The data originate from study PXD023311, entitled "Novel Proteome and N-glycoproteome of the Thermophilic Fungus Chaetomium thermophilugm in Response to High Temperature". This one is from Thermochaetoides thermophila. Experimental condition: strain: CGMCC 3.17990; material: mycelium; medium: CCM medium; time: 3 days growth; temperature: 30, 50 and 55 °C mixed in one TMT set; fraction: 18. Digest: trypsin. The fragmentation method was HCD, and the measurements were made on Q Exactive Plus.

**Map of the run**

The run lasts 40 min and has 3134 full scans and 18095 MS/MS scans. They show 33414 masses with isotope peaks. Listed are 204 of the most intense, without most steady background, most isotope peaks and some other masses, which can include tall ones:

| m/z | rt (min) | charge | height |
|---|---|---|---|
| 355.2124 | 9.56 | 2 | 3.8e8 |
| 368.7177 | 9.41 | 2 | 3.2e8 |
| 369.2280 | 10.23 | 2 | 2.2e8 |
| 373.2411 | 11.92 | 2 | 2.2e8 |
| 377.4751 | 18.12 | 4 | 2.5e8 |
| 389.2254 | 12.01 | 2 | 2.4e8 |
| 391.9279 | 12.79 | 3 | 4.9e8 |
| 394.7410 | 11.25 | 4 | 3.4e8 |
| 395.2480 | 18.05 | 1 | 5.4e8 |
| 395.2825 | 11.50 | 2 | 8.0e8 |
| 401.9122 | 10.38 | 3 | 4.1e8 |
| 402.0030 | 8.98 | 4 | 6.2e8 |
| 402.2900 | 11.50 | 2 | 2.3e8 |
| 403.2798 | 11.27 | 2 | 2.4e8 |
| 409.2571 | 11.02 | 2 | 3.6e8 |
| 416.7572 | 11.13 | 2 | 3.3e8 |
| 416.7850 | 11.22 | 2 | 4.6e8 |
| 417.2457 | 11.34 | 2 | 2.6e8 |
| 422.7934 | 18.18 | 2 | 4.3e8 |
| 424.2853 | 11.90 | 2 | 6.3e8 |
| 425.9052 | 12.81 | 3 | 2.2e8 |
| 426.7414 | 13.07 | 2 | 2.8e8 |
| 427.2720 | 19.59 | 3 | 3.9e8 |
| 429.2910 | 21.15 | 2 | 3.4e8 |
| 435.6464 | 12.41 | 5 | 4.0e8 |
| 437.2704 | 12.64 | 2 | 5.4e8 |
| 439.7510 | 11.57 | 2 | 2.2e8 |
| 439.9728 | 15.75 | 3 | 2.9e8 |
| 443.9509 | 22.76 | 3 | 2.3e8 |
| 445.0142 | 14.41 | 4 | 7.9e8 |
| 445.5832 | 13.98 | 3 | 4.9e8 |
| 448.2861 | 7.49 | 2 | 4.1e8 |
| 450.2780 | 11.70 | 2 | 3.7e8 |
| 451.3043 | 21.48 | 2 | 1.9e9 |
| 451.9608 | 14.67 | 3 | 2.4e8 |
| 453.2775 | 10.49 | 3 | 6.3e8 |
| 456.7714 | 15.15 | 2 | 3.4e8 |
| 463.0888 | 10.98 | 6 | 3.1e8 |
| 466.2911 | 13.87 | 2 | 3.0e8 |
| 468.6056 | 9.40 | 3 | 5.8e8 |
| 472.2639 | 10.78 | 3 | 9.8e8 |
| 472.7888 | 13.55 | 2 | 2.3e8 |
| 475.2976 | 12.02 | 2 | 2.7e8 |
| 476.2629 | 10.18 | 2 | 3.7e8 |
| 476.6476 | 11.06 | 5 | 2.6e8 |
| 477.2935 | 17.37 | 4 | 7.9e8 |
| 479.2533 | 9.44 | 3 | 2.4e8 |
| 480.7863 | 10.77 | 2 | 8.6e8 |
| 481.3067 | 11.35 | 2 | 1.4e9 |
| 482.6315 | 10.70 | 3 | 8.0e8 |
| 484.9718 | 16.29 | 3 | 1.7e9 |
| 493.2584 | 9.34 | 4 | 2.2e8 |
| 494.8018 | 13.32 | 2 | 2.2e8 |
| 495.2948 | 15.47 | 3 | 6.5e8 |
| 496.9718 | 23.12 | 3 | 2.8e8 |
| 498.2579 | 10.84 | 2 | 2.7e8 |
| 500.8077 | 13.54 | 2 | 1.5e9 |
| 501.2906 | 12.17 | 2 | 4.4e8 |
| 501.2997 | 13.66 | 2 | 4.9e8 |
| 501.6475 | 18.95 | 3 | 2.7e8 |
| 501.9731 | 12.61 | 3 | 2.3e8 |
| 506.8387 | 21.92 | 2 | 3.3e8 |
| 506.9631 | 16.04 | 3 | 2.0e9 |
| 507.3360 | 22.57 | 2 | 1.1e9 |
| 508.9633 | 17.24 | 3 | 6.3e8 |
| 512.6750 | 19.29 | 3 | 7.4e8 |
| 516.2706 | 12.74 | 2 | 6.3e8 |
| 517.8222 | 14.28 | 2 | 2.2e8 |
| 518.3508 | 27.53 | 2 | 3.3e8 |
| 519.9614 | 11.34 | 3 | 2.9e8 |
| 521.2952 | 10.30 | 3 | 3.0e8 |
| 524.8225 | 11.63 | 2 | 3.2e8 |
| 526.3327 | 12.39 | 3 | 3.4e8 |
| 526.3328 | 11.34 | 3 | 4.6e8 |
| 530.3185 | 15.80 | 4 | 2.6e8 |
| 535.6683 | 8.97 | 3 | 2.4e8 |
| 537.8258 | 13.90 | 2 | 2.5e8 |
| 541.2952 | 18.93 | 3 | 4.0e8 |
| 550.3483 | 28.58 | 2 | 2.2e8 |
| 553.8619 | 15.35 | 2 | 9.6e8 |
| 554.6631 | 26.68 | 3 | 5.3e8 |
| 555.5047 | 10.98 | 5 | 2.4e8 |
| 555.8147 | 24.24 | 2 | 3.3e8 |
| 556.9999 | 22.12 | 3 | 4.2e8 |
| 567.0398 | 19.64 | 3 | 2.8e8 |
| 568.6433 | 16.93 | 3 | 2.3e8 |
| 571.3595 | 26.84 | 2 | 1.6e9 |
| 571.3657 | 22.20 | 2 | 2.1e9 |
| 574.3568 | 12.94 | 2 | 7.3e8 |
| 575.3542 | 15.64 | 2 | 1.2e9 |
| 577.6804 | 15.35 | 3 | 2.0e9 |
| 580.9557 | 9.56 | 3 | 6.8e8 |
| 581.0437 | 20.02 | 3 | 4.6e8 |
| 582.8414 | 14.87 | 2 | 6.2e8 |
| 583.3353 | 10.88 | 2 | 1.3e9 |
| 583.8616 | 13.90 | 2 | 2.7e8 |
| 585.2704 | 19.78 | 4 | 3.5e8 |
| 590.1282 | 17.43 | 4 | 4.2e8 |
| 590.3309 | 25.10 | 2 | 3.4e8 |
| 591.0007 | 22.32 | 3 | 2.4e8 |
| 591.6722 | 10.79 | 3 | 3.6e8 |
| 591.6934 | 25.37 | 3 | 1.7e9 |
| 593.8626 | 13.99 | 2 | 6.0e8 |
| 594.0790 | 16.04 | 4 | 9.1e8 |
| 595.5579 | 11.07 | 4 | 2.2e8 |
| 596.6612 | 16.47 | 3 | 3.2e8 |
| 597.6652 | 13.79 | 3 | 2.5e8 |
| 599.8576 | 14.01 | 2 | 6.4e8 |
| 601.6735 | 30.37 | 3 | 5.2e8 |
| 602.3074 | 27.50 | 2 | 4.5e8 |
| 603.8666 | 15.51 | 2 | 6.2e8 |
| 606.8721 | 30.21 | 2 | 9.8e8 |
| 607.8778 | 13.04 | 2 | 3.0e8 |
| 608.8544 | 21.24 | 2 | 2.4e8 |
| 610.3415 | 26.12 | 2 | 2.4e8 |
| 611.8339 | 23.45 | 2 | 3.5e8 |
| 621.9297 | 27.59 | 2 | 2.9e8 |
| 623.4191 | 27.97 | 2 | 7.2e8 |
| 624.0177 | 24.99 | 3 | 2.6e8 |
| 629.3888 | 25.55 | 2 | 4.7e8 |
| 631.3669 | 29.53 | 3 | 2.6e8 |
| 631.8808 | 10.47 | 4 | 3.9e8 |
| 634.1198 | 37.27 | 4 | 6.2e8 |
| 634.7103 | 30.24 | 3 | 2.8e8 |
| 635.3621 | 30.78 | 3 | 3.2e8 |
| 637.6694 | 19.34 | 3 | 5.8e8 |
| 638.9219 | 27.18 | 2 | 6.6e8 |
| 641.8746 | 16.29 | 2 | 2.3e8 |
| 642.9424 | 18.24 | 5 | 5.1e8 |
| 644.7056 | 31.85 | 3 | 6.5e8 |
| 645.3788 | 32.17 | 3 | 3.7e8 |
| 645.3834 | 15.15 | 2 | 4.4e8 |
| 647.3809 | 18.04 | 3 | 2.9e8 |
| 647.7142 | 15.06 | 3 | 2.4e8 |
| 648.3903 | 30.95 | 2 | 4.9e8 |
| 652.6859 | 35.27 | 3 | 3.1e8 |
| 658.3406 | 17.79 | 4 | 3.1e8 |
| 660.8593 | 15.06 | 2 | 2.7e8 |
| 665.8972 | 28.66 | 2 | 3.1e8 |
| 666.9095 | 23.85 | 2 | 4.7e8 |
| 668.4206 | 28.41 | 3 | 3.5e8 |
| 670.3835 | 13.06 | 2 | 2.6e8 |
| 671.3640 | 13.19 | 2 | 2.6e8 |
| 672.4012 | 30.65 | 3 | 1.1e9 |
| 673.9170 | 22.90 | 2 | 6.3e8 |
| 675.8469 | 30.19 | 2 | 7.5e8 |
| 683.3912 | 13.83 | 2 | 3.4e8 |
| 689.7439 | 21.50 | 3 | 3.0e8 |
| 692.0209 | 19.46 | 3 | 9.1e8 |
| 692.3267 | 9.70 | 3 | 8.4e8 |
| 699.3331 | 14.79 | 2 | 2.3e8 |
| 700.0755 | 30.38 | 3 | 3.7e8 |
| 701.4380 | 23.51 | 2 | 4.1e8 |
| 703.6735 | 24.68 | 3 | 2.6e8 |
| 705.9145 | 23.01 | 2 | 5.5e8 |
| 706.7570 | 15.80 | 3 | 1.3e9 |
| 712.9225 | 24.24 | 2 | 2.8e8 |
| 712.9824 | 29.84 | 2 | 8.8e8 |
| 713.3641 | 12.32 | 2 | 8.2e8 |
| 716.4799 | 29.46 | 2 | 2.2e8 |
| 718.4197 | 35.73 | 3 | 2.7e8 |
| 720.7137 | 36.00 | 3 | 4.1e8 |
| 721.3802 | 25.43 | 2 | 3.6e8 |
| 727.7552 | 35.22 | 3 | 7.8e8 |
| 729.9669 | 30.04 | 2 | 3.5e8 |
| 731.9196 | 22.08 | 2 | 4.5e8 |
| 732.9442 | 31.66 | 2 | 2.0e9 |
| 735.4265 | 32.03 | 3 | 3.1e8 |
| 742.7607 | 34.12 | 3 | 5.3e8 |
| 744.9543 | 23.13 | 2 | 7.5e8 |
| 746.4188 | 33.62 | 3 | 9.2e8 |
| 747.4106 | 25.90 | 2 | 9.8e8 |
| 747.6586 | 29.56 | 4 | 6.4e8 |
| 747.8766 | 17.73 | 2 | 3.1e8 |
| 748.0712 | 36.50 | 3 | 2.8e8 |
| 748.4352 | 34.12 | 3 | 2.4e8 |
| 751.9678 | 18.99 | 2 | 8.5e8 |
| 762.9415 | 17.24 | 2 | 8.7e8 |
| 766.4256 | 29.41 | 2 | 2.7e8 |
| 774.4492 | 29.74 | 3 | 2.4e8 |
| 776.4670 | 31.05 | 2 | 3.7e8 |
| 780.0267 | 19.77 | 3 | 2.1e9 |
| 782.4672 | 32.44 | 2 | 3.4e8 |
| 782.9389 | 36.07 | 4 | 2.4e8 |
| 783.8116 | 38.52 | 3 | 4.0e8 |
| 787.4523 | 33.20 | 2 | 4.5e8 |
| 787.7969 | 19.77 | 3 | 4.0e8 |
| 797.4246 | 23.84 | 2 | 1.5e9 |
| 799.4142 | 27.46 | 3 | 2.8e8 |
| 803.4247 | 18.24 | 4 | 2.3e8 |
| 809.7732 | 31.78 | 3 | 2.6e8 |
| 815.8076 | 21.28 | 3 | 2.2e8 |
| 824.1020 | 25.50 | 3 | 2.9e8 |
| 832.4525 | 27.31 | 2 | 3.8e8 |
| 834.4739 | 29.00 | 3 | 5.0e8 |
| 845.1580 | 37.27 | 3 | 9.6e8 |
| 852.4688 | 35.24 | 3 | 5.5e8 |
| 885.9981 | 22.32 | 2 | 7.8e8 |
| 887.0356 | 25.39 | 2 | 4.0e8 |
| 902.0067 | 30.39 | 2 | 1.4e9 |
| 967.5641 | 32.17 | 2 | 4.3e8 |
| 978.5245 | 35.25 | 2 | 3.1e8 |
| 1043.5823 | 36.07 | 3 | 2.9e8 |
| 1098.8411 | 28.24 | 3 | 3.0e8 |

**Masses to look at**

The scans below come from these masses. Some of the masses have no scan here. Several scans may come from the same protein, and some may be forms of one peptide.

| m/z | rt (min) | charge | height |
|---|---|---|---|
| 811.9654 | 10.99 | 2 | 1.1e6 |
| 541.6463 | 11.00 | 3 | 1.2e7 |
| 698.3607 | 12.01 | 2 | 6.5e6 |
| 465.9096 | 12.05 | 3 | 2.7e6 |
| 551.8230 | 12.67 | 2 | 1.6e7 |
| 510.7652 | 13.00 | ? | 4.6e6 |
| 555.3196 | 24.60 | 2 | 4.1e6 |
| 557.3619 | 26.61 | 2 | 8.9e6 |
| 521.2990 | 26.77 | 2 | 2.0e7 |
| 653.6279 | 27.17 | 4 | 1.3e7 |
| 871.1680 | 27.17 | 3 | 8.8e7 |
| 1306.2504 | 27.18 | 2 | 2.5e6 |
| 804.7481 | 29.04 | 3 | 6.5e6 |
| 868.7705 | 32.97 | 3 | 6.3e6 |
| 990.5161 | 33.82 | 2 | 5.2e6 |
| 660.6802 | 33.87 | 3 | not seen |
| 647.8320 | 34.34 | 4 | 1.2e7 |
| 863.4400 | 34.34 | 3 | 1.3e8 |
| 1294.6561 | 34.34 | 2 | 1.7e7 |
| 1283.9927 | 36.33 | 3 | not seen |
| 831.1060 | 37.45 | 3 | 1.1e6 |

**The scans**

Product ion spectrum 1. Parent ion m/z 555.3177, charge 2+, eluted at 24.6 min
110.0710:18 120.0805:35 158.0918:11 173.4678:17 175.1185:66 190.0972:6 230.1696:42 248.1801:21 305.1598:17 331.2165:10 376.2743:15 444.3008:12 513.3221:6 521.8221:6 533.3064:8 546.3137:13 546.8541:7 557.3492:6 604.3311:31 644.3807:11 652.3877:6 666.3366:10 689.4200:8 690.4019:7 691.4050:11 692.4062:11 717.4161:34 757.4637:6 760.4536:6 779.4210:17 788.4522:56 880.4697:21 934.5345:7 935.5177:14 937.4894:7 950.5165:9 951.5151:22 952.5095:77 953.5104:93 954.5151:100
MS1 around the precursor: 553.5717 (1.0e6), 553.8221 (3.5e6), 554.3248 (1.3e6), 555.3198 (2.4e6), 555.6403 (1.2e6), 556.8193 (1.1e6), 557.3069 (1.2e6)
Putative peptide: [+229.1629]-TLC[+57.0215]LAFR
Est. probability: 99%
Other contenders: none
Protein: Phospholipid-transporting ATPase (CTHT_0024690, G0S5L6, Chaetomium thermophilum)
Fragment assignments: 120.0805 immonium F, 158.0918 y1-NH3, 175.1185 y1, 230.1696 whole tag, 305.1598 y2-NH3, 331.2165 b1, 444.3008 b2, 546.3137 precursor-H2O 2+, 604.3311 b3, 666.3366 y5, 689.4200 a4, 717.4161 b4, 760.4536 a5, 779.4210 y6, 788.4522 b5, 935.5177 b6

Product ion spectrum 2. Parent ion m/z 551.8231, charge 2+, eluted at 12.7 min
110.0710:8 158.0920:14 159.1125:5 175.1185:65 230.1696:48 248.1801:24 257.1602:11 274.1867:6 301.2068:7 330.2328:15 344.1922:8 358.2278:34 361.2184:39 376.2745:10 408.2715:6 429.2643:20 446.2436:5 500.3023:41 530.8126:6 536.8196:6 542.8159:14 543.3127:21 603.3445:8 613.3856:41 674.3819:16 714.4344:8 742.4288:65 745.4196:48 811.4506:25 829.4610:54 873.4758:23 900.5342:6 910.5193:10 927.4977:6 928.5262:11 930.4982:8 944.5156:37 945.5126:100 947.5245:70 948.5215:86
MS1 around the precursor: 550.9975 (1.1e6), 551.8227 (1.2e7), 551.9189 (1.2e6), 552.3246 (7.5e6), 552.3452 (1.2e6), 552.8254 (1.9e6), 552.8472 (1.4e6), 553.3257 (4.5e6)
Putative peptide: [+229.1629]-QAALESVR
Est. probability: 99%
Other contenders: none
Protein: TBP-associated factor 6 (CTHT_0027640, G0S770, Chaetomium thermophilum)
Fragment assignments: 158.0920 y1-NH3, 175.1185 y1, 230.1696 whole tag, 257.1602 y2-NH3, 274.1867 y2, 330.2328 a1, 344.1922 y3-NH3, 358.2278 b1, 361.2184 y3, 429.2643 b2, 500.3023 b3, 542.8159 precursor-H2O 2+, 543.3127 precursor-NH3 2+, 603.3445 y5, 613.3856 b4, 674.3819 y6, 714.4344 a5, 742.4288 b5, 745.4196 y7, 811.4506 b6-H2O, 829.4610 b6, 900.5342 a7, 910.5193 b7-H2O, 928.5262 b7

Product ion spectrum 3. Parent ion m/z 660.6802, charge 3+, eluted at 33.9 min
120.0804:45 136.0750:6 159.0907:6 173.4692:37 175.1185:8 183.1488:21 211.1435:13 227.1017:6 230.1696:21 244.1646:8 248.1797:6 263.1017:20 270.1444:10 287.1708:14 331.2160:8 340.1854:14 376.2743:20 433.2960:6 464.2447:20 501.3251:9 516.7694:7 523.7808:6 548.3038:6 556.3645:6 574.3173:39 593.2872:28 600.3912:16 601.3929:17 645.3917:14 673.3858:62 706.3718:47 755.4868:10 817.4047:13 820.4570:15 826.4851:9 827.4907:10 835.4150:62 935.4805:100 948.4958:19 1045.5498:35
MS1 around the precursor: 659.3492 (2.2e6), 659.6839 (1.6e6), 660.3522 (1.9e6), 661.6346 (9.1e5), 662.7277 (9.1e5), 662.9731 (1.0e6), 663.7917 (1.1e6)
Putative peptide: [+229.1629]-TWGVFDPLELETSTR
Est. probability: 99%
Other contenders: none
Protein: TPR domain protein (CTHT_0010410, G0S0L2, Chaetomium thermophilum)
Fragment assignments: 120.0804 immonium F, 159.0907 immonium W, 175.1185 y1, 183.1488 internal PL-CO, 211.1435 internal PL, 230.1696 whole tag, 263.1017 internal FD, 331.2160 b1, 340.1854 internal PLE, 464.2447 y4, 574.3173 b3, 593.2872 y5, 645.3917 a4, 673.3858 b4, 706.3718 y6, 817.4047 y7-H2O, 820.4570 b5, 835.4150 y7, 935.4805 b6, 948.4958 y8, 1045.5498 y9

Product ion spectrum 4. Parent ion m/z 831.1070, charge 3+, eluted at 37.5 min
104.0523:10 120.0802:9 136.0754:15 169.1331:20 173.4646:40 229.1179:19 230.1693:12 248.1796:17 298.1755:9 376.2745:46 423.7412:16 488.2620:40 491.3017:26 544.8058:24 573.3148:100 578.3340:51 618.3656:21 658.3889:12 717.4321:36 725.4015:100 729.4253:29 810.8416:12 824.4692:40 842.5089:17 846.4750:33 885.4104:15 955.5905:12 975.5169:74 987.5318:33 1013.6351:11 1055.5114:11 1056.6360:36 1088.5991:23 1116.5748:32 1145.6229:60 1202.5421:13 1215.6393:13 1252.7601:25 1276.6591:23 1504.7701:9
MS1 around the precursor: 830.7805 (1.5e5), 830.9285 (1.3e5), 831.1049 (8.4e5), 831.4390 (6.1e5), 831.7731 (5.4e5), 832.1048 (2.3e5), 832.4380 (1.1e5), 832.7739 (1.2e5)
Putative peptide: [+229.1629]-TSSLVEELGMVEYVFSDK[+229.1629]
Est. probability: 99%
Other contenders: none
Protein: Phospholipid-transporting ATPase (CTHT_0024690, G0S5L6, Chaetomium thermophilum)
Fragment assignments: 104.0523 immonium M, 120.0802 immonium F, 136.0754 immonium Y, 229.1179 internal VE, 230.1693 whole tag, 376.2745 y1, 491.3017 y2, 578.3340 y3, 618.3656 b4, 717.4321 b5, 725.4015 y4, 824.4692 y5, 846.4750 b6, 975.5169 b7, 987.5318 y6, 1088.5991 b8, 1116.5748 y7, 1145.6229 b9, 1215.6393 y8, 1276.6591 b10, 1504.7701 b12

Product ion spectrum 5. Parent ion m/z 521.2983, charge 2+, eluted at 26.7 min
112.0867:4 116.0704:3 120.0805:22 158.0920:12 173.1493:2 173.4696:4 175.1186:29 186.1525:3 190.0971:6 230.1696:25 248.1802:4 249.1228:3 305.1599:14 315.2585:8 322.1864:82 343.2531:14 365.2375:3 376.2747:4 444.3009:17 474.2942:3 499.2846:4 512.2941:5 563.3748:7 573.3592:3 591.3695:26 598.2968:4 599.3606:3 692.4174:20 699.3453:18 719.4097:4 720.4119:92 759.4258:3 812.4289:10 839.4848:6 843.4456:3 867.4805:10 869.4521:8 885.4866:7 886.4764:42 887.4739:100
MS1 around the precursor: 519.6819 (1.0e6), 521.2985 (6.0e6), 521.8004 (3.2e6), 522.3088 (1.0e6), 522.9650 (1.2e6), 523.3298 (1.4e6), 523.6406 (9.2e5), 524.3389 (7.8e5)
Putative peptide: no reliable match

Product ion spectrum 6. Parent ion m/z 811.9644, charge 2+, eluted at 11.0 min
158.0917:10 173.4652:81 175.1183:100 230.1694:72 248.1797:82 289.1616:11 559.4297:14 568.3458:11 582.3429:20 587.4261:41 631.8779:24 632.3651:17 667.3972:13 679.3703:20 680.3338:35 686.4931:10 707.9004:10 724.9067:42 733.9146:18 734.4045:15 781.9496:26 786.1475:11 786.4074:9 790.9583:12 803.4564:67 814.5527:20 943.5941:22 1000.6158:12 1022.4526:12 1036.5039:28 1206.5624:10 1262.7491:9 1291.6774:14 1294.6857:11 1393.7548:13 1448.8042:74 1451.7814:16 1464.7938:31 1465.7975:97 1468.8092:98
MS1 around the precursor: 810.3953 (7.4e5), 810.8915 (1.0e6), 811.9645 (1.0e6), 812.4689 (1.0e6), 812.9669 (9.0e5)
Putative peptide: [+229.1629]-K[+229.1629]VQEGYVADR
Est. probability: 99%
Other contenders: none
Protein: D-aminoacyl-tRNA deacylase (CTHT_0046160, G0S9K0, Chaetomium thermophilum)
Fragment assignments: 158.0917 y1-NH3, 175.1183 y1, 230.1694 whole tag, 559.4297 a1, 582.3429 b6 2+, 587.4261 b1, 631.8779 b7 2+, 667.3972 b8 2+, 680.3338 y6, 686.4931 b2, 724.9067 b9 2+, 803.4564 precursor-NH3 2+, 814.5527 b3, 943.5941 b4, 1000.6158 b5, 1036.5039 y9, 1262.7491 b7, 1448.8042 b9

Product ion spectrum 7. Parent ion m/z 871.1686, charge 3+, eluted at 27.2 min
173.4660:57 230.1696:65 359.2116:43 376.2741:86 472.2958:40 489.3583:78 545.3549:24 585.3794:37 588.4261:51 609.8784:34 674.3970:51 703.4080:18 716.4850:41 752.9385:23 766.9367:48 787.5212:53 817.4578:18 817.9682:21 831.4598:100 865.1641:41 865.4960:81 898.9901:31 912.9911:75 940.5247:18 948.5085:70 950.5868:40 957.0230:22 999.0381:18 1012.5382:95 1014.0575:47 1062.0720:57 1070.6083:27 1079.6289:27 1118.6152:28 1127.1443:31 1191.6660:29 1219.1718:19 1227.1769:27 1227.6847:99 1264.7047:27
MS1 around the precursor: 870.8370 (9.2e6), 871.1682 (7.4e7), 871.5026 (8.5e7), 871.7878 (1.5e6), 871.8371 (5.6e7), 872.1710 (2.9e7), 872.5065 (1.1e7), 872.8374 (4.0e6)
Putative peptide: [+229.1629]-ELIFK[+229.1629]EEGQEYAQVIK[+229.1629]
Est. probability: 99%
Other contenders: none
Protein: Eukaryotic translation initiation factor 1A (CTHT_0012590, G0S174, Chaetomium thermophilum)
Fragment assignments: 230.1696 whole tag, 359.2116 b1, 376.2741 y1, 472.2958 b2, 489.3583 y2, 545.3549 b5 2+, 585.3794 b3, 588.4261 y3, 609.8784 b6 2+, 674.3970 b7 2+, 716.4850 y4, 766.9367 b9 2+, 787.5212 y5, 831.4598 b10 2+, 865.1641 precursor-H2O 3+, 865.4960 precursor-NH3 3+, 912.9911 b11 2+, 940.5247 y12 2+, 948.5085 b12 2+, 950.5868 y6, 1012.5382 b13 2+, 1014.0575 y13 2+, 1062.0720 b14 2+, 1070.6083 y14 2+, 1079.6289 y7, 1118.6152 b15 2+, 1127.1443 y15 2+, 1264.7047 y9

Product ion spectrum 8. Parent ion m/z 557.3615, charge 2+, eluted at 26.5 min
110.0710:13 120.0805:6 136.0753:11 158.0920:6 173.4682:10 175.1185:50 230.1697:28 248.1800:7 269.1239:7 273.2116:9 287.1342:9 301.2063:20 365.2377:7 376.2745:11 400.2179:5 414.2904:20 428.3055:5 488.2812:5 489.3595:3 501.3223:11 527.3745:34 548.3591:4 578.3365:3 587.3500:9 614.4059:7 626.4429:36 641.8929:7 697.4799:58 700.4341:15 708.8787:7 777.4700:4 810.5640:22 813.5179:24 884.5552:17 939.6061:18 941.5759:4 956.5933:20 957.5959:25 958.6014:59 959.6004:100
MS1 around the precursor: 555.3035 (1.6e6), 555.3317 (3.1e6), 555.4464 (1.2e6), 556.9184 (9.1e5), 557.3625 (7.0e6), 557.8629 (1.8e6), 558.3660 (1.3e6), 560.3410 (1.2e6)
Putative peptide: [+229.1629]-ALIVALER
Est. probability: 99%
Other contenders: none
Protein: TPR domain protein (CTHT_0010410, G0S0L2, Chaetomium thermophilum)
Fragment assignments: 158.0920 y1-NH3, 175.1185 y1, 230.1697 whole tag, 273.2116 a1, 287.1342 y2-NH3, 301.2063 b1, 400.2179 y3-NH3, 414.2904 b2, 488.2812 y4, 527.3745 b3, 548.3591 precursor-H2O 2+, 587.3500 y5, 626.4429 b4, 697.4799 b5, 700.4341 y6, 810.5640 b6, 813.5179 y7, 939.6061 b7

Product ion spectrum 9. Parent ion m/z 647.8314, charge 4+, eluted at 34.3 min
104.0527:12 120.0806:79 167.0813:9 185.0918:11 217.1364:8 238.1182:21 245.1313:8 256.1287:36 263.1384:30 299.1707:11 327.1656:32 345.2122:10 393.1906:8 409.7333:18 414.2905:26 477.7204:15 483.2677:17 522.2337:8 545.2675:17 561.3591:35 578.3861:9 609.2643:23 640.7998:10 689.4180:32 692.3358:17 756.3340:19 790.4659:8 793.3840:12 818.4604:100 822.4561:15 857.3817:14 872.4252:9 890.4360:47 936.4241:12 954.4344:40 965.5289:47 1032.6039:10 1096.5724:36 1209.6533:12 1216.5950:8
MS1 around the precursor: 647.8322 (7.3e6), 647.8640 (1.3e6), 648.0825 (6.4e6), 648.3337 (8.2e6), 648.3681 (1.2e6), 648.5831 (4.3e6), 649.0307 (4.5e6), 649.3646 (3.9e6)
Putative peptide: [+229.1629]-LAFQEFMIVPSAAPTFSEAM[+15.9949]R
Est. probability: 99%
Other contenders: none
Protein: Enolase (CTHT_0067300, G0SGR6, Chaetomium thermophilum)
Fragment assignments: 104.0527 immonium M, 120.0806 immonium F, 167.0813 internal PS-H2O, 185.0918 internal PS, 217.1364 internal MI-CO, 238.1182 internal PSA-H2O, 245.1313 internal MI, 256.1287 internal PSA, 327.1656 internal PSAA, 393.1906 y3, 414.2905 b2, 477.7204 y8 2+, 522.2337 y4, 545.2675 y5-CH4SO, 561.3591 b3, 609.2643 y5, 640.7998 y12 2+, 689.4180 b4, 692.3358 y6-CH4SO, 756.3340 y6, 790.4659 a5, 793.3840 y7-CH4SO, 818.4604 b5, 857.3817 y7, 890.4360 y8-CH4SO, 936.4241 y8-H2O, 954.4344 y8, 965.5289 b6, 1096.5724 b7, 1209.6533 b8, 1216.5950 y12-CH4SO

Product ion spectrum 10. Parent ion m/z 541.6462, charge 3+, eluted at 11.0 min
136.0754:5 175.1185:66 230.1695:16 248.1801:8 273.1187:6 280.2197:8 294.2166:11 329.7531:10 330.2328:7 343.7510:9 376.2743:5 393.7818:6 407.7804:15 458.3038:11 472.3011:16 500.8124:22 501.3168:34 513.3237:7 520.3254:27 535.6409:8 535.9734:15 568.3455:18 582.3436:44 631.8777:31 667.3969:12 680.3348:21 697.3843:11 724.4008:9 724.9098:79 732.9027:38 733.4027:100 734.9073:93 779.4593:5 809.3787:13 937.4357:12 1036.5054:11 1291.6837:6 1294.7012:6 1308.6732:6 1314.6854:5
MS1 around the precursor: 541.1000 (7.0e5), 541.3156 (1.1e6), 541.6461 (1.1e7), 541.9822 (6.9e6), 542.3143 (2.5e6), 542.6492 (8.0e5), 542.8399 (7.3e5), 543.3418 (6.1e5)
Same neutral mass as scan 6, at another charge and at about the same time. Shared peaks include that scan's b6 2+, b7 2+, b8 2+, b9 2+, y1, y6 and y9.
Putative peptide: [+229.1629]-K[+229.1629]VQEGYVADR
Est. probability: 99%
Other contenders: none
Protein: D-aminoacyl-tRNA deacylase (CTHT_0046160, G0S9K0, Chaetomium thermophilum)
Fragment assignments: 136.0754 immonium Y, 175.1185 y1, 230.1695 whole tag, 273.1187 y2-NH3, 294.2166 b1 2+, 343.7510 b2 2+, 407.7804 b3 2+, 472.3011 b4 2+, 500.8124 b5 2+, 535.6409 precursor-H2O 3+, 535.9734 precursor-NH3 3+, 582.3436 b6 2+, 631.8777 b7 2+, 667.3969 b8 2+, 680.3348 y6, 724.9098 b9 2+, 809.3787 y7, 937.4357 y8, 1036.5054 y9

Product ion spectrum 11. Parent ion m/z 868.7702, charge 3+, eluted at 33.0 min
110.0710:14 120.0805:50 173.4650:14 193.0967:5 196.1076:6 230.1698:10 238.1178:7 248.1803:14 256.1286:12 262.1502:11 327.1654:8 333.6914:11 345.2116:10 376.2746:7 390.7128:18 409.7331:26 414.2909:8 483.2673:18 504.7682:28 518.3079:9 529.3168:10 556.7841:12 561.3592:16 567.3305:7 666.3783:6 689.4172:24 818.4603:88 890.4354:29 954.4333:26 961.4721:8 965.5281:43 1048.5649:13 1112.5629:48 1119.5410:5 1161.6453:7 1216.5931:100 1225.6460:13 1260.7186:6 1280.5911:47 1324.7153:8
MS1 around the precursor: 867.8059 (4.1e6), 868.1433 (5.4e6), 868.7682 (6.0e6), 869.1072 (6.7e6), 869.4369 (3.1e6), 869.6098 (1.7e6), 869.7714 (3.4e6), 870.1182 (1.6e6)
Compared with scan 9, the neutral mass is about 15.99 Da heavier. Shared peaks include scan 9's b2, b3, b4, b5, b6 and y8. Moved by the same mass: scan 9's b7 to 1112.5629, b8 to 1225.6460.
Putative peptide: [+229.1629]-LAFQEFM[+15.9949]IVPSAAPTFSEAM[+15.9949]R
Est. probability: 90%
Other contenders: none
Protein: Enolase (CTHT_0067300, G0SGR6, Chaetomium thermophilum)
Fragment assignments: 120.0805 immonium F, 230.1698 whole tag, 238.1178 internal PSA-H2O, 256.1286 internal PSA, 327.1654 internal PSAA, 414.2909 b2, 561.3592 b3, 689.4172 b4, 818.4603 b5, 890.4354 y8-CH4SO, 954.4333 y8, 961.4721 y9-CH4SO, 965.5281 b6, 1048.5649 b7-CH4SO, 1112.5629 b7, 1119.5410 y11-CH4SO, 1161.6453 b8-CH4SO, 1216.5931 y12-CH4SO, 1225.6460 b8, 1260.7186 b9-CH4SO, 1280.5911 y12, 1324.7153 b9

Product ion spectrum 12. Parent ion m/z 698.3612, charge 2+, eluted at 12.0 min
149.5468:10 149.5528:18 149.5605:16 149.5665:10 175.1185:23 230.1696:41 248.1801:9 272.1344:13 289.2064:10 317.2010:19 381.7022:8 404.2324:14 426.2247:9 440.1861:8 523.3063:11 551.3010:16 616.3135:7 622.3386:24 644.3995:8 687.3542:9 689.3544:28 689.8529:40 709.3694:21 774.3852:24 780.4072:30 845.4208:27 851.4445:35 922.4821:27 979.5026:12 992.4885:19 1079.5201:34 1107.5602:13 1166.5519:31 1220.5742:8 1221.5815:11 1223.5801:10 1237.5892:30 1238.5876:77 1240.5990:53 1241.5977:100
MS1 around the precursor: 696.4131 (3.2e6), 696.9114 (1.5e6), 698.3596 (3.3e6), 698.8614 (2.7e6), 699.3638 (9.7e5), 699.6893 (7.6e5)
Putative peptide: [+229.1629]-SSFASAAAGQNR
Est. probability: 99%
Other contenders: none
Protein: GYF domain-containing protein (CTHT_0064880, G0SG34, Chaetomium thermophilum)
Fragment assignments: 175.1185 y1, 230.1696 whole tag, 272.1344 y2-NH3, 289.2064 a1, 317.2010 b1, 404.2324 b2, 523.3063 a3, 551.3010 b3, 616.3135 y6, 622.3386 b4, 687.3542 y7, 689.3544 precursor-H2O 2+, 689.8529 precursor-NH3 2+, 709.3694 b5, 774.3852 y8, 780.4072 b6, 845.4208 y9, 851.4445 b7, 922.4821 b8, 979.5026 b9, 992.4885 y10, 1079.5201 y11, 1107.5602 b10

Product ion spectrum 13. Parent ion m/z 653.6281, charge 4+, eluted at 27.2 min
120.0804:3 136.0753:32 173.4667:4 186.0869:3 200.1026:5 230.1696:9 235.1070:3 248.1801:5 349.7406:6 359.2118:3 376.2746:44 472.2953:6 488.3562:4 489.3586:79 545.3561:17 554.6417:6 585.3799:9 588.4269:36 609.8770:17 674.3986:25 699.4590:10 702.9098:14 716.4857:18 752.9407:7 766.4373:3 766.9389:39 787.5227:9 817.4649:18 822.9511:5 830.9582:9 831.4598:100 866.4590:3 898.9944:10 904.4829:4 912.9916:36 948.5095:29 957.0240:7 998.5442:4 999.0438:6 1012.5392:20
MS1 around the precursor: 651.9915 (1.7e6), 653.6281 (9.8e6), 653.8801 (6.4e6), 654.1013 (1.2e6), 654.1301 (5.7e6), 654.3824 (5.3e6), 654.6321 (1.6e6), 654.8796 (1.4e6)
The same neutral mass as scan 7, in a different charge state and at about the same time. The peaks in common include scan 7's b11 2+, b12 2+, b13 2+, y1, y2, y3, y4 and y5.
Putative peptide: [+229.1629]-ELIFK[+229.1629]EEGQEYAQVIK[+229.1629]
Est. probability: 99%
Other contenders: none
Protein: Eukaryotic translation initiation factor 1A (CTHT_0012590, G0S174, Chaetomium thermophilum)
Fragment assignments: 120.0804 immonium F, 136.0753 immonium Y, 186.0869 internal GQ, 200.1026 internal AQ, 230.1696 whole tag, 235.1070 internal YA, 359.2118 b1, 376.2746 y1, 472.2953 b2, 489.3586 y2, 545.3561 b5 2+, 585.3799 b3, 588.4269 y3, 609.8770 b6 2+, 674.3986 b7 2+, 699.4590 y4-NH3, 702.9098 b8 2+, 716.4857 y4, 766.9389 b9 2+, 787.5227 y5, 822.9511 b10-NH3 2+, 831.4598 b10 2+, 904.4829 b11-NH3 2+, 912.9916 b11 2+, 948.5095 b12 2+, 1012.5392 b13 2+

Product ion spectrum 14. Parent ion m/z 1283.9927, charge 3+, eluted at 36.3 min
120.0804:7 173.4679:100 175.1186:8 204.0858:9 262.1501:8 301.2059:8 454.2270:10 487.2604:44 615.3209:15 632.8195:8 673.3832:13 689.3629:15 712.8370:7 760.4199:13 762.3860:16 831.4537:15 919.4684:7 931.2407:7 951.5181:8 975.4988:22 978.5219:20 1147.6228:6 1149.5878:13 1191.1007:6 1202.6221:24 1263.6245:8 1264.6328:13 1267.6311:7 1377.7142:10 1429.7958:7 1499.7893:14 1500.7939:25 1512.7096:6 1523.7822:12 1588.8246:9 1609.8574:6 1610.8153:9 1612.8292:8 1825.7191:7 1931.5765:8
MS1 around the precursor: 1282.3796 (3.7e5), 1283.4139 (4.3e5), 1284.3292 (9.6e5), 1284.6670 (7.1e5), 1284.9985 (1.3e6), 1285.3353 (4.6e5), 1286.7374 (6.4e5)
Putative peptide: [+229.1629]-APFQSAFGNNIFSPLNELSSPSLGGLGGVFGAPGASR
Est. probability: 90%
Other contenders: none
Protein: GYF domain-containing protein (CTHT_0064880, G0SG34, Chaetomium thermophilum)
Fragment assignments: 120.0804 immonium F, 175.1186 y1, 262.1501 y2, 301.2059 b1, 454.2270 internal PLNE, 487.2604 y5, 615.3209 y7, 673.3832 b4, 760.4199 b5, 762.3860 y8, 831.4537 b6, 975.4988 y11, 978.5219 b7, 1149.5878 b9, 1202.6221 y14, 1263.6245 b10, 1499.7893 y17, 1500.7939 y17 13C, 1523.7822 b12, 1610.8153 b13

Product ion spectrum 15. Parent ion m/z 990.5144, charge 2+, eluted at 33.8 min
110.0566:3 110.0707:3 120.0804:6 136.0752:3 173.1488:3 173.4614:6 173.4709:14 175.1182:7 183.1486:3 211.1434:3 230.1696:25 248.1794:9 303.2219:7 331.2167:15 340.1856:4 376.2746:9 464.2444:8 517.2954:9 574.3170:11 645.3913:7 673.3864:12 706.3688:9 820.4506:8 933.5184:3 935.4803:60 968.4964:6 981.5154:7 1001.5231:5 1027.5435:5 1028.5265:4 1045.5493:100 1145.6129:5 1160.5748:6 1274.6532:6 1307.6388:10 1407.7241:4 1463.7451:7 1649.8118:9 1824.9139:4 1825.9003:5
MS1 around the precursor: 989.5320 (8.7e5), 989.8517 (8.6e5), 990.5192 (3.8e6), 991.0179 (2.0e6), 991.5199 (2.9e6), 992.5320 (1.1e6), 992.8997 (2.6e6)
Same neutral mass as scan 3, in a different charge state and at about the same time. The peaks in common include scan 3's b3, b4, b5, b6, y1, y4, y6 and y9.
Putative peptide: [+229.1629]-TWGVFDPLELETSTR
Est. probability: 99%
Other contenders: none
Protein: TPR domain protein (CTHT_0010410, G0S0L2, Chaetomium thermophilum)
Fragment assignments: 120.0804 immonium F, 175.1182 y1, 183.1486 internal PL-CO, 211.1434 internal PL, 230.1696 whole tag, 303.2219 a1, 331.2167 b1, 340.1856 internal PLE, 464.2444 y4, 517.2954 b2, 574.3170 b3, 645.3913 a4, 673.3864 b4, 706.3688 y6, 820.4506 b5, 935.4803 b6, 981.5154 precursor-H2O 2+, 1027.5435 y9-H2O, 1028.5265 y9-NH3, 1045.5493 y9, 1145.6129 b8, 1160.5748 y10, 1274.6532 b9, 1307.6388 y11, 1463.7451 y13, 1649.8118 y14

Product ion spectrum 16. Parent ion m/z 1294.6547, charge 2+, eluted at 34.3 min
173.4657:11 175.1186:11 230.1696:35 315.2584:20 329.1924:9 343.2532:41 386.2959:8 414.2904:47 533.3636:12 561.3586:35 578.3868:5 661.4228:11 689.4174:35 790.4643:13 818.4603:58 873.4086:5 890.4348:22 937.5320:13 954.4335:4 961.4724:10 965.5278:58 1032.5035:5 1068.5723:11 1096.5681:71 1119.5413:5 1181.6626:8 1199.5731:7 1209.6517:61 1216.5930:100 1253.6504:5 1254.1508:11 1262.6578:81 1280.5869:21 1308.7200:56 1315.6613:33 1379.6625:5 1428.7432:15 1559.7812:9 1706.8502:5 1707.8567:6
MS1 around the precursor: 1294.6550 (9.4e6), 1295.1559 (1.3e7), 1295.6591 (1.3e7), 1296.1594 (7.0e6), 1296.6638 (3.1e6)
Same neutral mass as scan 9, in a different charge state and at about the same time. Shared peaks include scan 9's b2, b3, b4, b5, b6, b7, b8 and y8.
Putative peptide: [+229.1629]-LAFQEFMIVPSAAPTFSEAM[+15.9949]R
Est. probability: 99%
Other contenders: none
Protein: Enolase (CTHT_0067300, G0SGR6, Chaetomium thermophilum)
Fragment assignments: 175.1186 y1, 230.1696 whole tag, 315.2584 a1, 329.1924 y3-CH4SO, 343.2532 b1, 386.2959 a2, 414.2904 b2, 533.3636 a3, 561.3586 b3, 661.4228 a4, 689.4174 b4, 790.4643 a5, 818.4603 b5, 890.4348 y8-CH4SO, 937.5320 a6, 954.4335 y8, 961.4724 y9-CH4SO, 965.5278 b6, 1032.5035 y10-CH4SO, 1068.5723 a7, 1096.5681 b7, 1119.5413 y11-CH4SO, 1181.6626 a8, 1209.6517 b8, 1216.5930 y12-CH4SO, 1262.6578 precursor-CH4SO 2+, 1280.5869 y12, 1308.7200 b9, 1315.6613 y13-CH4SO, 1379.6625 y13, 1428.7432 y14-CH4SO, 1559.7812 y15-CH4SO, 1706.8502 y16-CH4SO, 1707.8567 y16-CH4SO 13C

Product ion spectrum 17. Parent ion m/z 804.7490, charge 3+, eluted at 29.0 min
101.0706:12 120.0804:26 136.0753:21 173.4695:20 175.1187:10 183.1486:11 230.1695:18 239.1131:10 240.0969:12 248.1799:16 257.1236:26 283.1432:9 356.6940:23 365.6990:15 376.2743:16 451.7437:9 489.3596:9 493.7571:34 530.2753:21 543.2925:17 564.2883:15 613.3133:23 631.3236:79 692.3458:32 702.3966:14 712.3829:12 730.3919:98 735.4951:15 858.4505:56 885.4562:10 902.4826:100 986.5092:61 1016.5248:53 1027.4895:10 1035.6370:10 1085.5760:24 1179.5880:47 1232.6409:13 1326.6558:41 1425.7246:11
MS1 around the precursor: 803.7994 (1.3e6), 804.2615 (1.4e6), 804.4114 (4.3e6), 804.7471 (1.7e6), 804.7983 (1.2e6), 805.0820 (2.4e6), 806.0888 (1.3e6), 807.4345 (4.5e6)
Putative peptide: [+229.1629]-DGQTVQQVFYNPIQQFNR picked at isotope +1
Est. probability: 99%
Other contenders: none
Protein: tRNA (guanine(26)-N(2))-dimethyltransferase (CTHT_0038300, G0S8J4, Chaetomium thermophilum)
Fragment assignments: 101.0706 immonium Q, 120.0804 immonium F, 136.0753 immonium Y, 175.1187 y1, 230.1695 whole tag, 257.1236 internal QQ, 451.7437 y7 2+, 530.2753 b3, 564.2883 y4, 613.3133 b4-H2O, 631.3236 b4, 692.3458 y5, 702.3966 a5, 712.3829 b5-H2O, 730.3919 b5, 858.4505 b6, 885.4562 y7-NH3, 902.4826 y7, 986.5092 b7, 1016.5248 y8, 1085.5760 b8, 1179.5880 y9, 1232.6409 b9, 1326.6558 y10, 1425.7246 y11

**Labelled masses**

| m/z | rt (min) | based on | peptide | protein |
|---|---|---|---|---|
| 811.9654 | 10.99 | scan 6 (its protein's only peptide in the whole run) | [+229.1629]-K[+229.1629]VQEGYVADR | D-aminoacyl-tRNA deacylase (G0S9K0) (rests on one peptide) |
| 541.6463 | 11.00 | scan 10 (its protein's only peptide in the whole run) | [+229.1629]-K[+229.1629]VQEGYVADR | D-aminoacyl-tRNA deacylase (G0S9K0) (rests on one peptide) |
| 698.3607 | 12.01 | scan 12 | [+229.1629]-SSFASAAAGQNR | GYF domain-containing protein (G0SG34) |
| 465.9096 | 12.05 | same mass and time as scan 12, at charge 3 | [+229.1629]-SSFASAAAGQNR | GYF domain-containing protein (G0SG34) |
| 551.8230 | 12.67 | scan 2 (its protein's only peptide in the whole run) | [+229.1629]-QAALESVR | TBP-associated factor 6 (G0S770) (rests on one peptide) |
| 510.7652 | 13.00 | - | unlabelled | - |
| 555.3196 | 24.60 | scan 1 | [+229.1629]-TLC[+57.0215]LAFR | Phospholipid-transporting ATPase (G0S5L6) |
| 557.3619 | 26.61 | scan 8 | [+229.1629]-ALIVALER | TPR domain protein (G0S0L2) |
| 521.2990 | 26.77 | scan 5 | unlabelled | - |
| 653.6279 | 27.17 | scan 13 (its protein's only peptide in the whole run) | [+229.1629]-ELIFK[+229.1629]EEGQEYAQVIK[+229.1629] | Eukaryotic translation initiation factor 1A (G0S174) (rests on one peptide) |
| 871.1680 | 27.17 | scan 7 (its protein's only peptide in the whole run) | [+229.1629]-ELIFK[+229.1629]EEGQEYAQVIK[+229.1629] | Eukaryotic translation initiation factor 1A (G0S174) (rests on one peptide) |
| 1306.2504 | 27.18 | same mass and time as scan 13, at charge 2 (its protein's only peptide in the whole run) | [+229.1629]-ELIFK[+229.1629]EEGQEYAQVIK[+229.1629] | Eukaryotic translation initiation factor 1A (G0S174) (rests on one peptide) |
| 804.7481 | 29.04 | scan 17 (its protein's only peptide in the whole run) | [+229.1629]-DGQTVQQVFYNPIQQFNR picked at isotope +1 | tRNA (guanine(26)-N(2))-dimethyltransferase (G0S8J4) (rests on one peptide) |
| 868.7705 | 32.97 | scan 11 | [+229.1629]-LAFQEFM[+15.9949]IVPSAAPTFSEAM[+15.9949]R | Enolase (G0SGR6) |
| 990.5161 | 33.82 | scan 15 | [+229.1629]-TWGVFDPLELETSTR | TPR domain protein (G0S0L2) |
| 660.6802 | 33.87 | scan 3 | [+229.1629]-TWGVFDPLELETSTR | TPR domain protein (G0S0L2) |
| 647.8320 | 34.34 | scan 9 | [+229.1629]-LAFQEFMIVPSAAPTFSEAM[+15.9949]R | Enolase (G0SGR6) |
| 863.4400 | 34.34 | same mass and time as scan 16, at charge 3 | [+229.1629]-LAFQEFMIVPSAAPTFSEAM[+15.9949]R | Enolase (G0SGR6) |
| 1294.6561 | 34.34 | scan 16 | [+229.1629]-LAFQEFMIVPSAAPTFSEAM[+15.9949]R | Enolase (G0SGR6) |
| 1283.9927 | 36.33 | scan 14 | [+229.1629]-APFQSAFGNNIFSPLNELSSPSLGGLGGVFGAPGASR | GYF domain-containing protein (G0SG34) |
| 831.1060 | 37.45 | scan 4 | [+229.1629]-TSSLVEELGMVEYVFSDK[+229.1629] | Phospholipid-transporting ATPase (G0S5L6) |

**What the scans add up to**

- Scans 1 and 4: 2 peptides of Phospholipid-transporting ATPase (CTHT_0024690, G0S5L6, Chaetomium thermophilum). These scans cover residues 602-619 and 810-816 of its 1367 residues.
- Scans 3, 8 and 15: 2 peptides of TPR domain protein (CTHT_0010410, G0S0L2, Chaetomium thermophilum). These scans cover residues 93-107 and 132-139 of its 577 residues.
- Scans 12 and 14: 2 peptides of GYF domain-containing protein (CTHT_0064880, G0SG34, Chaetomium thermophilum). These scans cover residues 6-17 and 550-586 of its 1505 residues.